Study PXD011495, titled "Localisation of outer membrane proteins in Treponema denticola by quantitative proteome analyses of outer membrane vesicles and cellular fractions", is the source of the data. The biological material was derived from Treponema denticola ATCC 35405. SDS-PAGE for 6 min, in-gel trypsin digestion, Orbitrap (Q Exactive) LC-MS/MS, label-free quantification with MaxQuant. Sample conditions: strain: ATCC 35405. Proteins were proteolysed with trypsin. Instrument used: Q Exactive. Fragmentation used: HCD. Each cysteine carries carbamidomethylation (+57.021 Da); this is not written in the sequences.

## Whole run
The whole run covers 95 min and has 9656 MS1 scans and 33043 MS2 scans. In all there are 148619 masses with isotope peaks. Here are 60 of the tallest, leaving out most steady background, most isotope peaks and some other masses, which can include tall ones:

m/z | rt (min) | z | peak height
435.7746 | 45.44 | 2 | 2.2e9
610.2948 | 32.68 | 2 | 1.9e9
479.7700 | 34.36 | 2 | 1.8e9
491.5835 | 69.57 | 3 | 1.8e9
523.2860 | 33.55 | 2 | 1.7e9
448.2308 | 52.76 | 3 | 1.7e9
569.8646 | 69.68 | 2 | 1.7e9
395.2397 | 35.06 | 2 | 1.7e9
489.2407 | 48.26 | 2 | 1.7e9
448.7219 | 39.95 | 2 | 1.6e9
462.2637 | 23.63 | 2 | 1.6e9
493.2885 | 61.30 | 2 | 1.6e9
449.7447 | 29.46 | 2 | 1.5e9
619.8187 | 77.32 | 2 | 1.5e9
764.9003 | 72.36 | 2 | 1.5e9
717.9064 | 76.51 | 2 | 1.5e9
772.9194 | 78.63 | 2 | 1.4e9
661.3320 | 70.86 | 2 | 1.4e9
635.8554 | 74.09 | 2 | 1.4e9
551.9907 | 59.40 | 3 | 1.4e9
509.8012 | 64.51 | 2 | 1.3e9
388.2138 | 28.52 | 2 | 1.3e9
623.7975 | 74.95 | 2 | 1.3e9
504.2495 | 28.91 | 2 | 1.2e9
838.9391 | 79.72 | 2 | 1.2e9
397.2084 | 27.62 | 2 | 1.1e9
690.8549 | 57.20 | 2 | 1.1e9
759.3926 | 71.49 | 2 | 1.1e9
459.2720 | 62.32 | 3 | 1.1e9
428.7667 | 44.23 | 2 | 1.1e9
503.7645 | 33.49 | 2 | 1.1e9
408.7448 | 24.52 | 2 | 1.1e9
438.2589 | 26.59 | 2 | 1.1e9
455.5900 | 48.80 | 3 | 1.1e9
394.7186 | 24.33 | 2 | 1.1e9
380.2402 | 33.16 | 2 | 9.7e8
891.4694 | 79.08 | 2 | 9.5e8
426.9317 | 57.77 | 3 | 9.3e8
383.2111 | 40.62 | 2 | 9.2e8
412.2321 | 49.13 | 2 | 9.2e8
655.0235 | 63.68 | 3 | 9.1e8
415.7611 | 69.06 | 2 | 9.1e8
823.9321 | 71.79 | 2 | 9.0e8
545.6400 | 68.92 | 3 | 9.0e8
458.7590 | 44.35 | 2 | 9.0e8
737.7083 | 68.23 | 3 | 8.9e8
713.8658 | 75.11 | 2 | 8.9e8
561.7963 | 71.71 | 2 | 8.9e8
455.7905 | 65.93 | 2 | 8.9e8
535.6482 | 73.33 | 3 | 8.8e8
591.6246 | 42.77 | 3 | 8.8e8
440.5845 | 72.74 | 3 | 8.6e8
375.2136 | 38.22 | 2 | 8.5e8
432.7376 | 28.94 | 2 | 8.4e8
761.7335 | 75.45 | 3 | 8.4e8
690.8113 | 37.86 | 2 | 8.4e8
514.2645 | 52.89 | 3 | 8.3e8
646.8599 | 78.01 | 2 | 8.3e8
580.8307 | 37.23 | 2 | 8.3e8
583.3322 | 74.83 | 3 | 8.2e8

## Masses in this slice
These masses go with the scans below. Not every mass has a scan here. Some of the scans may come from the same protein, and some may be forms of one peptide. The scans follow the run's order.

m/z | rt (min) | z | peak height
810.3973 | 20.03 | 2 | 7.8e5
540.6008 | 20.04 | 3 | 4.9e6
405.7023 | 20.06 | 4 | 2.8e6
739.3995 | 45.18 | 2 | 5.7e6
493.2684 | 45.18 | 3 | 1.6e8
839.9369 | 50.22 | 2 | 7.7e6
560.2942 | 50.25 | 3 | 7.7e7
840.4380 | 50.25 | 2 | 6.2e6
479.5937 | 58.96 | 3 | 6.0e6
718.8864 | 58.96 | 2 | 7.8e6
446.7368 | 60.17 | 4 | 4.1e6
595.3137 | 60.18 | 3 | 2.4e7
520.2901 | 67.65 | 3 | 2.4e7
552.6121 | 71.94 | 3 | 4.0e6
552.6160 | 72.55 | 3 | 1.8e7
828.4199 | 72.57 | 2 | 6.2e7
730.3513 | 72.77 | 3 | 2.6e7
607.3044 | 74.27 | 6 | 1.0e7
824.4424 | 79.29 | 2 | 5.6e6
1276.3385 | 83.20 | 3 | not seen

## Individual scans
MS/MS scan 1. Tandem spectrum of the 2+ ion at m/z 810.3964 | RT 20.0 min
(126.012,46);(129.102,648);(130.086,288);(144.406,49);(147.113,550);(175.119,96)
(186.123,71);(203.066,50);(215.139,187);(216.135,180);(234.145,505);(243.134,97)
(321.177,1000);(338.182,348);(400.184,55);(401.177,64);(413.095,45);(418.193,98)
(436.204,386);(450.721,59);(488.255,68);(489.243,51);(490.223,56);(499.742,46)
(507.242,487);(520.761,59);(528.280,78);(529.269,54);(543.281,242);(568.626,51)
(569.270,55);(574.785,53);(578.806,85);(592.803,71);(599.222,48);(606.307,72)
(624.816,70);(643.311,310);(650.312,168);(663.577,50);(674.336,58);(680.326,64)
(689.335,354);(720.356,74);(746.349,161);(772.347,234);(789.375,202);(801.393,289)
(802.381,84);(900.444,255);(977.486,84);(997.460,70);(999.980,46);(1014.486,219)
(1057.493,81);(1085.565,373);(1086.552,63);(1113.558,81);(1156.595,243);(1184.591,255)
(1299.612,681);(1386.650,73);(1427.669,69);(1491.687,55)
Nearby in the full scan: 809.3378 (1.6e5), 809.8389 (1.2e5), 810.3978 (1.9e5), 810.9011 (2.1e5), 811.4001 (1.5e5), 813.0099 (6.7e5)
Peak labels:
  147.113 y(1) +K
  234.145 y(2) +S
  321.177 y(3) +S
  436.204 y(4) +D
  507.242 y(5) +A
  606.307 y(6) +V
  720.356 y(7) +N
  977.486 y(9) +EK
  489.243 y(9)^2
  624.816 y(11)^2 +RD
  689.335 y(12)^2 +E
  243.134 b(2) +IE
  528.280 b(4) +ER
  643.311 b(5) +D
  772.347 b(6) +E
  900.444 b(7) +K
  450.721 b(7)^2
  1014.486 b(8) +N
  1113.558 b(9) +V
  1184.591 b(10) +A
  592.803 b(10)^2
  1299.612 b(11) +D
  650.312 b(11)^2
  1386.650 b(12) +S
  129.102 y(1)-H2O
  130.086 y(1)-NH3
  216.135 y(2)-H2O
  418.193 y(4)-H2O
  680.326 y(12)-H2O^2
  997.460 b(8)-NH3
  215.139 a(2)
  1085.565 a(9)
  1156.595 a(10)
  801.393 prec-H2O^2
  203.066 internal-DS
  400.184 internal-NVAD
  401.177 internal-ERD
  529.269 internal-RDEK
Best match: IEERDEKNVADSSK
Posterior probability: 99%

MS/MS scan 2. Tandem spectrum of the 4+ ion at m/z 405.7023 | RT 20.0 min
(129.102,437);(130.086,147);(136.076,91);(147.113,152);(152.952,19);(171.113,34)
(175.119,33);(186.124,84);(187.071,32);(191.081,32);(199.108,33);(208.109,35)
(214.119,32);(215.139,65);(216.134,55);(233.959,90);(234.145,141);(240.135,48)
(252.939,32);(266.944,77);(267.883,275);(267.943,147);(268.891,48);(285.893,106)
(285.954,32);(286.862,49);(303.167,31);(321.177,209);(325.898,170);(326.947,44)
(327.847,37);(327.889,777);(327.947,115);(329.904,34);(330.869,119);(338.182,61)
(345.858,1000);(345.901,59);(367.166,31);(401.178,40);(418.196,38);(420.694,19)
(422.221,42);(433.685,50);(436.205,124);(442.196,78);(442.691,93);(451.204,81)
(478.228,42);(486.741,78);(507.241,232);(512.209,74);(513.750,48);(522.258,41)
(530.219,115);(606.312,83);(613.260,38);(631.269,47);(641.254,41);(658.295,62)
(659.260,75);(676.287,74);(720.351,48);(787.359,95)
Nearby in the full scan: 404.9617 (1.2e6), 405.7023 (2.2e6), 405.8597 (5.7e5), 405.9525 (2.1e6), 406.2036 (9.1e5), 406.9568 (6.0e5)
The same neutral mass as scan 1, in a different charge state and at about the same time. Recurring here: that scan's y(1), y(2), y(3), y(4), y(5), y(6) and y(7).
Peak labels:
  147.113 y(1) +K
  234.145 y(2) +S
  321.177 y(3) +S
  436.205 y(4) +D
  507.241 y(5) +A
  606.312 y(6) +V
  720.351 y(7) +N
  129.102 y(1)-H2O
  130.086 y(1)-NH3
  216.134 y(2)-H2O
  303.167 y(3)-H2O
  418.196 y(4)-H2O
  215.139 a(2)
Best match: IEERDEKNVADSSK
Posterior probability: 99%

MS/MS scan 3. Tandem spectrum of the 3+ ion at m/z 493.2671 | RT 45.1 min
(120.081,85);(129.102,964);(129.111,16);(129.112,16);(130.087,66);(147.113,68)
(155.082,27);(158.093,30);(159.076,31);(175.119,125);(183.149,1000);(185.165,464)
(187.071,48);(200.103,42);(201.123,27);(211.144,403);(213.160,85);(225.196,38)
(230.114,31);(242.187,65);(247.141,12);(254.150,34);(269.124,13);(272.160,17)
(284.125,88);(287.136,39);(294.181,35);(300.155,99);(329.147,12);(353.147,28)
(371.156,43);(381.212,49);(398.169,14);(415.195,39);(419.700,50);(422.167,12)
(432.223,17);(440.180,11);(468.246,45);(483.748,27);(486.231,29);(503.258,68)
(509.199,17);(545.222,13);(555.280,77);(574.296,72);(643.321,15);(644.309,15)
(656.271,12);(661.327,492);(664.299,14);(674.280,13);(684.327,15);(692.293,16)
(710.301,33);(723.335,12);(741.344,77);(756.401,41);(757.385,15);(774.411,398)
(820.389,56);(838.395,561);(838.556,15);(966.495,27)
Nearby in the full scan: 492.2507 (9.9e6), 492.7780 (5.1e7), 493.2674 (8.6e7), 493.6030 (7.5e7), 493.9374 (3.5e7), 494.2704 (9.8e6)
Peak labels:
  147.113 y(1) +K
  294.181 y(2) +F
  381.212 y(3) +S
  468.246 y(4) +S
  555.280 y(5) +S
  684.327 y(6) +E
  741.344 y(7) +G
  838.395 y(8) +P
  419.700 y(8)^2
  966.495 y(9) +K
  483.748 y(9)^2
  213.160 b(2) +VI
  129.102 y(1)-H2O
  130.087 y(1)-NH3
  723.335 y(7)-H2O
  820.389 y(8)-H2O
  185.165 a(2)
  284.125 internal-PGE
  300.155 internal-IAD
  371.156 internal-PGES
  545.222 internal-PGESSS
  120.081 immonium F
Best match: VIADLKPGESSSFK
Posterior probability: 99%

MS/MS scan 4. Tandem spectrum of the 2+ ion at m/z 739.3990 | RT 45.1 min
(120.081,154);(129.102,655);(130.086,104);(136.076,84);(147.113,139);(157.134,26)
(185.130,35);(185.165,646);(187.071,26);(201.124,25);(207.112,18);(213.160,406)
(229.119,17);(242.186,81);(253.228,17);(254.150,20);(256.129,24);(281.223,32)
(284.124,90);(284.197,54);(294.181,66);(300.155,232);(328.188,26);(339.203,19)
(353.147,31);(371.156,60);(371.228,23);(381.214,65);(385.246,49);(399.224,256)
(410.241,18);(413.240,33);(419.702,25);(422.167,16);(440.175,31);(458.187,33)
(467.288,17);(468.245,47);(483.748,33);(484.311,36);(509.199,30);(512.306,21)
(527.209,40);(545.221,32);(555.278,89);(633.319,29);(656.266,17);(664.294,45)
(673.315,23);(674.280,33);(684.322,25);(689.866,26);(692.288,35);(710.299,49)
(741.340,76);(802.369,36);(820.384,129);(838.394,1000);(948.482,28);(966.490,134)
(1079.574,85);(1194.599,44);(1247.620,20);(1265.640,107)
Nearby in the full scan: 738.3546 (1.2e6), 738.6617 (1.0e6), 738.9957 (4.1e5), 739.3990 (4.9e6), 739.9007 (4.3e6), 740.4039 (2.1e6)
The same neutral mass as scan 3, in a different charge state and at about the same time. Shared peaks include scan 3's y(4), y(5), y(6), y(7), y(8), y(8)^2, y(9) and y(9)^2.
Peak labels:
  147.113 y(1) +K
  294.181 y(2) +F
  381.214 y(3) +S
  468.245 y(4) +S
  555.278 y(5) +S
  684.322 y(6) +E
  741.340 y(7) +G
  838.394 y(8) +P
  419.702 y(8)^2
  966.490 y(9) +K
  483.748 y(9)^2
  1079.574 y(10) +L
  1194.599 y(11) +D
  1265.640 y(12) +A
  633.319 y(12)^2
  689.866 y(13)^2 +I
  213.160 b(2) +VI
  284.197 b(3) +A
  399.224 b(4) +D
  512.306 b(5) +L
  129.102 y(1)-H2O
  130.086 y(1)-NH3
  820.384 y(8)-H2O
  948.482 y(9)-H2O
  1247.620 y(12)-H2O
  185.165 a(2)
  371.228 a(4)
  484.311 a(5)
  157.134 internal-IA-CO
  185.130 internal-IA
  187.071 internal-AD
  201.124 internal-DL-CO
  229.119 internal-DL
  242.186 internal-LK
  284.124 internal-PGE
  300.155 internal-IAD
  371.156 internal-PGES
  413.240 internal-IADL
  458.187 internal-PGESS
  545.221 internal-PGESSS
  120.081 immonium F
Best match: VIADLKPGESSSFK
Posterior probability: 99%

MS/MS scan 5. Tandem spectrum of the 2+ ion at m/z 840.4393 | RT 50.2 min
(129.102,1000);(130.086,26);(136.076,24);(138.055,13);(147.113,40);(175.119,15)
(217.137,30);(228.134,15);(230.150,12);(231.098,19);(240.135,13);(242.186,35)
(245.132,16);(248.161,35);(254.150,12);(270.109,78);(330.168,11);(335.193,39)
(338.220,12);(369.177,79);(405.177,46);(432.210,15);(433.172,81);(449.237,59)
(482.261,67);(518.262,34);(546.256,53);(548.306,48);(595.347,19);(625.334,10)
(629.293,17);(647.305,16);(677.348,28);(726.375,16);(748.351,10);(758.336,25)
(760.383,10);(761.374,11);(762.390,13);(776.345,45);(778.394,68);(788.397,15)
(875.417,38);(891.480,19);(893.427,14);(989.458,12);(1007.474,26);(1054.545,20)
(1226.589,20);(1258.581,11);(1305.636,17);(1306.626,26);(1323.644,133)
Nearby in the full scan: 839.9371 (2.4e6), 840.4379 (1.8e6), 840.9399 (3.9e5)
Peak labels:
  147.113 y(1) +K
  248.161 y(2) +T
  335.193 y(3) +S
  449.237 y(4) +N
  548.306 y(5) +V
  677.348 y(6) +E
  778.394 y(7) +T
  891.480 y(8) +I
  1054.545 y(9) +Y
  1226.589 y(11) +GD
  1323.644 y(12) +P
  726.375 y(13)^2 +K
  228.134 b(3) +GGI
  625.334 b(7)
  788.397 b(8) +Y
  129.102 y(1)-H2O
  130.086 y(1)-NH3
  230.150 y(2)-H2O
  432.210 y(4)-NH3
  760.383 y(7)-H2O
  761.374 y(7)-NH3
  1305.636 y(12)-H2O
  1306.626 y(12)-NH3
  338.220 b(4)-H2O
  270.109 internal-PGD
  330.168 internal-TEV
  433.172 internal-PGDY
  546.256 internal-PGDYI
  647.305 internal-PGDYIT
  136.076 immonium Y
Best match: GGIKPGDYITEVNSTK via the M+1 peak
Posterior probability: 99%

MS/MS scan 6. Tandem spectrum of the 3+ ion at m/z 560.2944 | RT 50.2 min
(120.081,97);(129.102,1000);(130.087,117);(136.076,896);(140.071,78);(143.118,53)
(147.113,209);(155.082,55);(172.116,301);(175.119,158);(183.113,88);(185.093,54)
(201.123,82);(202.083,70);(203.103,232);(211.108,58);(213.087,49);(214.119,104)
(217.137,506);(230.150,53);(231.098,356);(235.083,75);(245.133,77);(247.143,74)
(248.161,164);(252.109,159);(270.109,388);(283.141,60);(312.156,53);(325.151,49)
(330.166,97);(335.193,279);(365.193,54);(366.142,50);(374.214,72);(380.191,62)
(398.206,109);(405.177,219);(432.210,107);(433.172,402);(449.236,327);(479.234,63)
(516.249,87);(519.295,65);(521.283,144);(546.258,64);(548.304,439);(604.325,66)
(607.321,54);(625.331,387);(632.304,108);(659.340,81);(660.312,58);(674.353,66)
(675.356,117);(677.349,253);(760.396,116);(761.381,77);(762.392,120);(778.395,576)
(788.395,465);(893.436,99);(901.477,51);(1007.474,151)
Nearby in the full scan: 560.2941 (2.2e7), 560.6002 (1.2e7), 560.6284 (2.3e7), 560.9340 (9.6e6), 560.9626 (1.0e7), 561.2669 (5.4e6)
Peak labels:
  147.113 y(1) +K
  248.161 y(2) +T
  335.193 y(3) +S
  449.236 y(4) +N
  548.304 y(5) +V
  677.349 y(6) +E
  778.395 y(7) +T
  625.331 b(7)
  788.395 b(8) +Y
  901.477 b(9) +I
  129.102 y(1)-H2O
  130.087 y(1)-NH3
  230.150 y(2)-H2O
  432.210 y(4)-NH3
  659.340 y(6)-H2O
  247.143 b(6)-NH3^2
  607.321 b(7)-H2O
  760.396 a(8)
  155.082 internal-PG
  202.083 internal-NS
  203.103 internal-TE-CO
  213.087 internal-TE-H2O
  214.119 internal-VN
  231.098 internal-TE
  270.109 internal-PGD
  312.156 internal-TEV-H2O
  330.166 internal-TEV
  398.206 internal-KPGD
  433.172 internal-PGDY
  546.258 internal-PGDYI
  136.076 immonium Y
Best match: GGIKPGDYITEVNSTK
Posterior probability: 99%

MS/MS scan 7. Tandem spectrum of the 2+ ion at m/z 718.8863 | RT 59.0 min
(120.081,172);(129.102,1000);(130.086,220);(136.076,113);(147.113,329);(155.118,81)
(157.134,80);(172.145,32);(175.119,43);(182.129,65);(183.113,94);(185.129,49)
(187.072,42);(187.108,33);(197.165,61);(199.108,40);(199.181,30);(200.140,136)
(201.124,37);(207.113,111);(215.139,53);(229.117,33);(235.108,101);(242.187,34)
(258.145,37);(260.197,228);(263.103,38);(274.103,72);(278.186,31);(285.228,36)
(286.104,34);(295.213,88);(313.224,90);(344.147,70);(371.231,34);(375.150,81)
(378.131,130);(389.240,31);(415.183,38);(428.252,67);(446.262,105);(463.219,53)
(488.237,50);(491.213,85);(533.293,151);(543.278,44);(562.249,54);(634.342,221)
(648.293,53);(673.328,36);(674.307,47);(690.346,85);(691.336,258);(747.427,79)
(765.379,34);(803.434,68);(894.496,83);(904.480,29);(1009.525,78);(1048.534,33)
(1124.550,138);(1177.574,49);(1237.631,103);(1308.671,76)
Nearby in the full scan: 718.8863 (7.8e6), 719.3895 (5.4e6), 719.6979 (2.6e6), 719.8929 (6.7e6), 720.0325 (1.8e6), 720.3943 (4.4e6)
Peak labels:
  147.113 y(1) +K
  260.197 y(2) +I
  389.240 y(3) +E
  446.262 y(4) +G
  533.293 y(5) +S
  634.342 y(6) +T
  747.427 y(7) +I
  894.496 y(8) +F
  1009.525 y(9) +D
  1124.550 y(10) +D
  1237.631 y(11) +I
  1308.671 y(12) +A
  200.140 b(2) +KA
  313.224 b(3) +I
  428.252 b(4) +D
  543.278 b(5) +D
  690.346 b(6) +F
  803.434 b(7) +I
  904.480 b(8) +T
  1048.534 b(10) +SG
  1177.574 b(11) +E
  129.102 y(1)-H2O
  130.086 y(1)-NH3
  242.187 y(2)-H2O
  371.231 y(3)-H2O
  182.129 b(2)-H2O
  183.113 b(2)-NH3
  295.213 b(3)-H2O
  172.145 a(2)
  285.228 a(3)
  157.134 internal-AI-CO
  185.129 internal-AI
  187.072 internal-GE
  201.124 internal-ID-CO
  215.139 internal-IT
  229.117 internal-ID
  235.108 internal-DF-CO
  263.103 internal-DF
  274.103 internal-SGE
  344.147 internal-IDD
  375.150 internal-TSGE
  378.131 internal-DDF
  415.183 internal-AIDD
  491.213 internal-IDDF
  120.081 immonium F
Best match: KAIDDFITSGEIK
Posterior probability: 99%

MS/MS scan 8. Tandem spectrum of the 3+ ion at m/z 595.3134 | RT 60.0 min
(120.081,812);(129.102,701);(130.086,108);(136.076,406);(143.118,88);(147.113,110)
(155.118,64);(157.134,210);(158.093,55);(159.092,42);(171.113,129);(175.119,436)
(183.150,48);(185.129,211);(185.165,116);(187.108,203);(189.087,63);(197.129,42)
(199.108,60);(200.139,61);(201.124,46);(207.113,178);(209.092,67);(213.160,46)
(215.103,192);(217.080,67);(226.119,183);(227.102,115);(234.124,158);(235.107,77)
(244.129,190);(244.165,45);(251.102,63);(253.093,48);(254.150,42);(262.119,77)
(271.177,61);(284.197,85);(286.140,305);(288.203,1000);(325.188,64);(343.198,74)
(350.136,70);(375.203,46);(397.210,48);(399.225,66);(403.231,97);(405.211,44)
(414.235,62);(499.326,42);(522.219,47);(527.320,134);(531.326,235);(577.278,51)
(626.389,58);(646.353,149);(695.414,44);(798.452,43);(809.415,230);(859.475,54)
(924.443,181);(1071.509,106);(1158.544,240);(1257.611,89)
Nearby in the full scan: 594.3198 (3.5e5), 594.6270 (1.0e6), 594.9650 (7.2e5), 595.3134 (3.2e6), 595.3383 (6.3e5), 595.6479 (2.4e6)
Peak labels:
  175.119 y(1) +R
  288.203 y(2) +L
  403.231 y(3) +D
  531.326 y(4) +K
  646.353 y(5) +D
  809.415 y(6) +Y
  405.211 y(6)^2
  924.443 y(7) +D
  1071.509 y(8) +F
  1158.544 y(9) +S
  1257.611 y(10) +V
  244.129 b(2) +KD
  343.198 b(3) +V
  414.235 b(4) +A
  527.320 b(5) +L
  626.389 b(6) +V
  158.093 y(1)-NH3
  271.177 y(2)-NH3
  226.119 b(2)-H2O
  227.102 b(2)-NH3
  325.188 b(3)-H2O
  397.210 b(4)-NH3
  199.108 b(4)-NH3^2
  695.414 b(7)-H2O
  499.326 a(5)
  143.118 internal-VA-CO
  157.134 internal-AL-CO
  171.113 internal-VA
  185.129 internal-AL
  185.165 internal-LV-CO
  187.108 internal-VS
  207.113 internal-SF-CO
  213.160 internal-LV
  215.103 internal-DV
  235.107 internal-SF
  284.197 internal-VAL
  286.140 internal-DVA
  350.136 internal-SFD
  399.225 internal-DVAL
  522.219 internal-DYDK
  120.081 immonium F
  136.076 immonium Y
Best match: KDVALVSFDYDKDLR
Posterior probability: 99%

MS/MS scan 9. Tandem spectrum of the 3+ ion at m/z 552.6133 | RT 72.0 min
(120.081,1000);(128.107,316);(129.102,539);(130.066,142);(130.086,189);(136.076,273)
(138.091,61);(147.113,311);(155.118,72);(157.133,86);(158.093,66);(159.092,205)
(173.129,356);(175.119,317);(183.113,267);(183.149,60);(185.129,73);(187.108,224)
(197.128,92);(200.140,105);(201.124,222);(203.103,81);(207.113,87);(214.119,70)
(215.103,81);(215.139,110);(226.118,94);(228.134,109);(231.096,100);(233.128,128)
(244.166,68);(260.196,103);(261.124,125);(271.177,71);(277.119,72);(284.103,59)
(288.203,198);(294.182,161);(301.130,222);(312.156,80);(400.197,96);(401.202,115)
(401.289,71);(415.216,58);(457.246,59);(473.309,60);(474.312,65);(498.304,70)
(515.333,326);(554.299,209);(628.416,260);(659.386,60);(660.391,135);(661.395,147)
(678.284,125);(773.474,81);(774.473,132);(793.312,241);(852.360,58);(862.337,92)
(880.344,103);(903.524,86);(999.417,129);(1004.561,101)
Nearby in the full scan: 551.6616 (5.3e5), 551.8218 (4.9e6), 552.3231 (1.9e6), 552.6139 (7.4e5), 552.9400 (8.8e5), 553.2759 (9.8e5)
Peak labels:
  175.119 y(1) +R
  288.203 y(2) +L
  401.289 y(3) +I
  515.333 y(4) +N
  628.416 y(5) +I
  400.197 b(3) +NRE
  678.284 b(5) +YD
  793.312 b(6) +D
  880.344 b(7) +S
  158.093 y(1)-NH3
  271.177 y(2)-NH3
  498.304 y(4)-NH3
  862.337 b(7)-H2O
  120.081 immonium F
  136.076 immonium Y
Best match: NREYDDSFINILR via the M+1 peak
Posterior probability: 90%

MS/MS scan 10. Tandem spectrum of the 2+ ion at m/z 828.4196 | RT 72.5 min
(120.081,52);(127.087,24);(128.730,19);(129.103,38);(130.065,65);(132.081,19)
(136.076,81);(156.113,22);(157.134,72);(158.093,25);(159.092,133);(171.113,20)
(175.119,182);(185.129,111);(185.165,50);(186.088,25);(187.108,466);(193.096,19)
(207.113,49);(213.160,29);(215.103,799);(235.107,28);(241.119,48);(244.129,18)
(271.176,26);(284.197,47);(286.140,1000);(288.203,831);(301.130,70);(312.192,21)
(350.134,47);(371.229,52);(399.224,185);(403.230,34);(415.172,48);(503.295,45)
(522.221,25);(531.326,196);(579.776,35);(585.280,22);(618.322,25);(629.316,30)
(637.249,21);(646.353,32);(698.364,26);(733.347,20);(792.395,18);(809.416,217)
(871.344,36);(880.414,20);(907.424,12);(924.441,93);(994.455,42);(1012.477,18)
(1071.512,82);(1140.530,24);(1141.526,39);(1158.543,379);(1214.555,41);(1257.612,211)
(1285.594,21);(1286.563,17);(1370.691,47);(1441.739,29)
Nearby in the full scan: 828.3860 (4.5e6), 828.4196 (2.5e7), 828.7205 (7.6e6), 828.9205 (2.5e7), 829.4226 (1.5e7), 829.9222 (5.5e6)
Against scan 8, this peptide measures about 128.09 Da lighter. Shared peaks include scan 8's y(3), y(4), y(5), y(6), y(7), y(8), y(9) and y(10). Moved by the same mass: that scan's b(3) to 215.103 (b(2) here), b(4) to 286.140 (b(3) here), b(5) to 399.224 (b(4) here).
Peak labels:
  175.119 y(1) +R
  288.203 y(2) +L
  403.230 y(3) +D
  531.326 y(4) +K
  646.353 y(5) +D
  809.416 y(6) +Y
  924.441 y(7) +D
  1071.512 y(8) +F
  1158.543 y(9) +S
  579.776 y(9)^2
  1257.612 y(10) +V
  629.316 y(10)^2
  1370.691 y(11) +L
  1441.739 y(12) +A
  215.103 b(2) +DV
  286.140 b(3) +A
  399.224 b(4) +L
  158.093 y(1)-NH3
  271.176 y(2)-NH3
  792.395 y(6)-NH3
  907.424 y(7)-NH3
  1140.530 y(9)-H2O
  1141.526 y(9)-NH3
  187.108 a(2)
  371.229 a(4)
  157.134 internal-AL-CO
  171.113 internal-VA
  185.129 internal-AL
  185.165 internal-LV-CO
  207.113 internal-SF-CO
  213.160 internal-LV
  235.107 internal-SF
  244.129 internal-DK
  284.197 internal-VAL
  350.134 internal-SFD
  522.221 internal-DYDK
  120.081 immonium F
  136.076 immonium Y
Best match: DVALVSFDYDKDLR
Posterior probability: 99%

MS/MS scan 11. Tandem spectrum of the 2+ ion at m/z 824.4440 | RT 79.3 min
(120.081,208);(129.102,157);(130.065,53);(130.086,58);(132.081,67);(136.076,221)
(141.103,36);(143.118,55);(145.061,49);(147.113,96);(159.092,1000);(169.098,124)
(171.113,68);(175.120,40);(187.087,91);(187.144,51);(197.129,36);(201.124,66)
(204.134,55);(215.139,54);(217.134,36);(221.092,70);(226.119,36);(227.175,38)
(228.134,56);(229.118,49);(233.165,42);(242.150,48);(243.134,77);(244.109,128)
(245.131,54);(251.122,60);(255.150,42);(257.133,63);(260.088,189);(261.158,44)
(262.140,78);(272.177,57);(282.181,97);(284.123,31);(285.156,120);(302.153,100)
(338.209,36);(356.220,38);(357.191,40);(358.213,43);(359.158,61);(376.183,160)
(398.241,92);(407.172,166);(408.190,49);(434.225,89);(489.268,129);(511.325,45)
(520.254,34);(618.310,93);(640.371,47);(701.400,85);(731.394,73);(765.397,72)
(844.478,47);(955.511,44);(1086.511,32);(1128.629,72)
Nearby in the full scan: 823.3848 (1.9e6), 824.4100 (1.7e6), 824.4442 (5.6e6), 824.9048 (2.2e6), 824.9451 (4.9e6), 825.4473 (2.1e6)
Peak labels:
  147.113 y(1) +K
  262.140 y(2) +D
  376.183 y(3) +N
  489.268 y(4) +I
  618.310 y(5) +E
  731.394 y(6) +L
  844.478 y(7) +L
  1128.629 y(10) +GVQ
  221.092 b(2) +YG
  407.172 b(3) +W
  520.254 b(4) +L
  129.102 y(1)-H2O
  130.086 y(1)-NH3
  359.158 y(3)-NH3
  955.511 y(8)-NH3
  143.118 internal-LG-CO
  171.113 internal-LG
  215.139 internal-LE-CO
  227.175 internal-LL
  228.134 internal-VQ
  242.150 internal-QL
  243.134 internal-LE
  244.109 internal-GW
  285.156 internal-GVQ
  338.209 internal-LLE-H2O
  356.220 internal-LLE
  357.191 internal-GWL
  398.241 internal-LGVQ
  136.076 immonium Y
  159.092 immonium W
Best match: YGWLGVQLLEINDK
Posterior probability: 99%

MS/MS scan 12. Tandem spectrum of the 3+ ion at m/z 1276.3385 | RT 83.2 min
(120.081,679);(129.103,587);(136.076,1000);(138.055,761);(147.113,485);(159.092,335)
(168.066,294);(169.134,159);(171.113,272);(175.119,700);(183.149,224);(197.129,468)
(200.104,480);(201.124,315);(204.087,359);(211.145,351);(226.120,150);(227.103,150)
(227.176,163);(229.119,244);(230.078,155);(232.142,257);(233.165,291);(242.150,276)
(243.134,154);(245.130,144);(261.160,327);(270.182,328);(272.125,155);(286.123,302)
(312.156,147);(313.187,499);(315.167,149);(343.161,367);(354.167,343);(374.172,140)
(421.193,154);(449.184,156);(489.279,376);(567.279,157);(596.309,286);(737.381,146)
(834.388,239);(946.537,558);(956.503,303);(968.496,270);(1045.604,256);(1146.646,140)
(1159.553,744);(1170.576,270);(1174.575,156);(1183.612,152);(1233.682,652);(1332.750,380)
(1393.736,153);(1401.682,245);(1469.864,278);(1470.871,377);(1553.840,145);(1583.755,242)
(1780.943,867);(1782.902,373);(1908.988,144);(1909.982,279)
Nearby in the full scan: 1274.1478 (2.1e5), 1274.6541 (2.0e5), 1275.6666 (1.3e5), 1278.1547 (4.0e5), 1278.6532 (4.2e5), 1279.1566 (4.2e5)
Peak labels:
  175.119 y(1) +R
  232.142 y(2) +G
  489.279 y(5) +SAV
  946.537 y(10)
  1045.604 y(11) +V
  1146.646 y(12) +T
  1233.682 y(13) +S
  1332.750 y(14) +V
  1780.943 y(18)
  1908.988 y(20) +GA
  171.113 b(2) +VA
  270.182 b(3) +V
  956.503 b(10)
  226.120 internal-GAP
  242.150 internal-AIG
  272.125 internal-VGD
  286.123 internal-PMG
  313.187 internal-AIGA
  315.167 internal-NTV
  449.184 internal-PMGY
  136.076 immonium Y
  1909.982 y(20) M+1
Best match: VAVLGDSNTVQVGDLTYAIGAPMGYVSTVTSGIVSAVGR via the M+2 peak
Posterior probability: 90%

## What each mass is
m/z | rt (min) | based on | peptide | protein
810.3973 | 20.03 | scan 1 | IEERDEKNVADSSK | Trypsin domain/PDZ domain protein (Q73KB9)
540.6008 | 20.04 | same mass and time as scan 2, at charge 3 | IEERDEKNVADSSK | Trypsin domain/PDZ domain protein (Q73KB9)
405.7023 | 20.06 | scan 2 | IEERDEKNVADSSK | Trypsin domain/PDZ domain protein (Q73KB9)
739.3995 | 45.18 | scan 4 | VIADLKPGESSSFK | Trypsin domain/PDZ domain protein (Q73KB9)
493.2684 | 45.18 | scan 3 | VIADLKPGESSSFK | Trypsin domain/PDZ domain protein (Q73KB9)
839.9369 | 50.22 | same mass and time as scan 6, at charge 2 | GGIKPGDYITEVNSTK | Trypsin domain/PDZ domain protein (Q73KB9)
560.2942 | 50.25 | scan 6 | GGIKPGDYITEVNSTK | Trypsin domain/PDZ domain protein (Q73KB9)
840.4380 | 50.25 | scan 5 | GGIKPGDYITEVNSTK via the M+1 peak | Trypsin domain/PDZ domain protein (Q73KB9)
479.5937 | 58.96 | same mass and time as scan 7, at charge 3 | KAIDDFITSGEIK | Trypsin domain/PDZ domain protein (Q73KB9)
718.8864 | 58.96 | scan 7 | KAIDDFITSGEIK | Trypsin domain/PDZ domain protein (Q73KB9)
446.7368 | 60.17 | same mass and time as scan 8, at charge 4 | KDVALVSFDYDKDLR | Trypsin domain/PDZ domain protein (Q73KB9)
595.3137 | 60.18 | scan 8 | KDVALVSFDYDKDLR | Trypsin domain/PDZ domain protein (Q73KB9)
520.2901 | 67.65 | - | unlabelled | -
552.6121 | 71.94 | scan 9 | NREYDDSFINILR via the M+1 peak | -
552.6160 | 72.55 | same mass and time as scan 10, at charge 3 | DVALVSFDYDKDLR | Trypsin domain/PDZ domain protein (Q73KB9)
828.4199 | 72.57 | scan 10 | DVALVSFDYDKDLR | Trypsin domain/PDZ domain protein (Q73KB9)
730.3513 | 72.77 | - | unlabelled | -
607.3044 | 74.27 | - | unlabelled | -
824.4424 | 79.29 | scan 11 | YGWLGVQLLEINDK | Trypsin domain/PDZ domain protein (Q73KB9)
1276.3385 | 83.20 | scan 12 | VAVLGDSNTVQVGDLTYAIGAPMGYVSTVTSGIVSAVGR via the M+2 peak | Trypsin domain/PDZ domain protein (Q73KB9)

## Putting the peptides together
- Scans 1, 2, 3, 4, 5, 6, 7, 8, 10, 11 and 12: 8 peptides of Trypsin domain/PDZ domain protein (TDE_2300, Q73KB9). These scans cover residues 167-220, 283-309, 336-351, 361-374 and 388-401 of its 493 residues.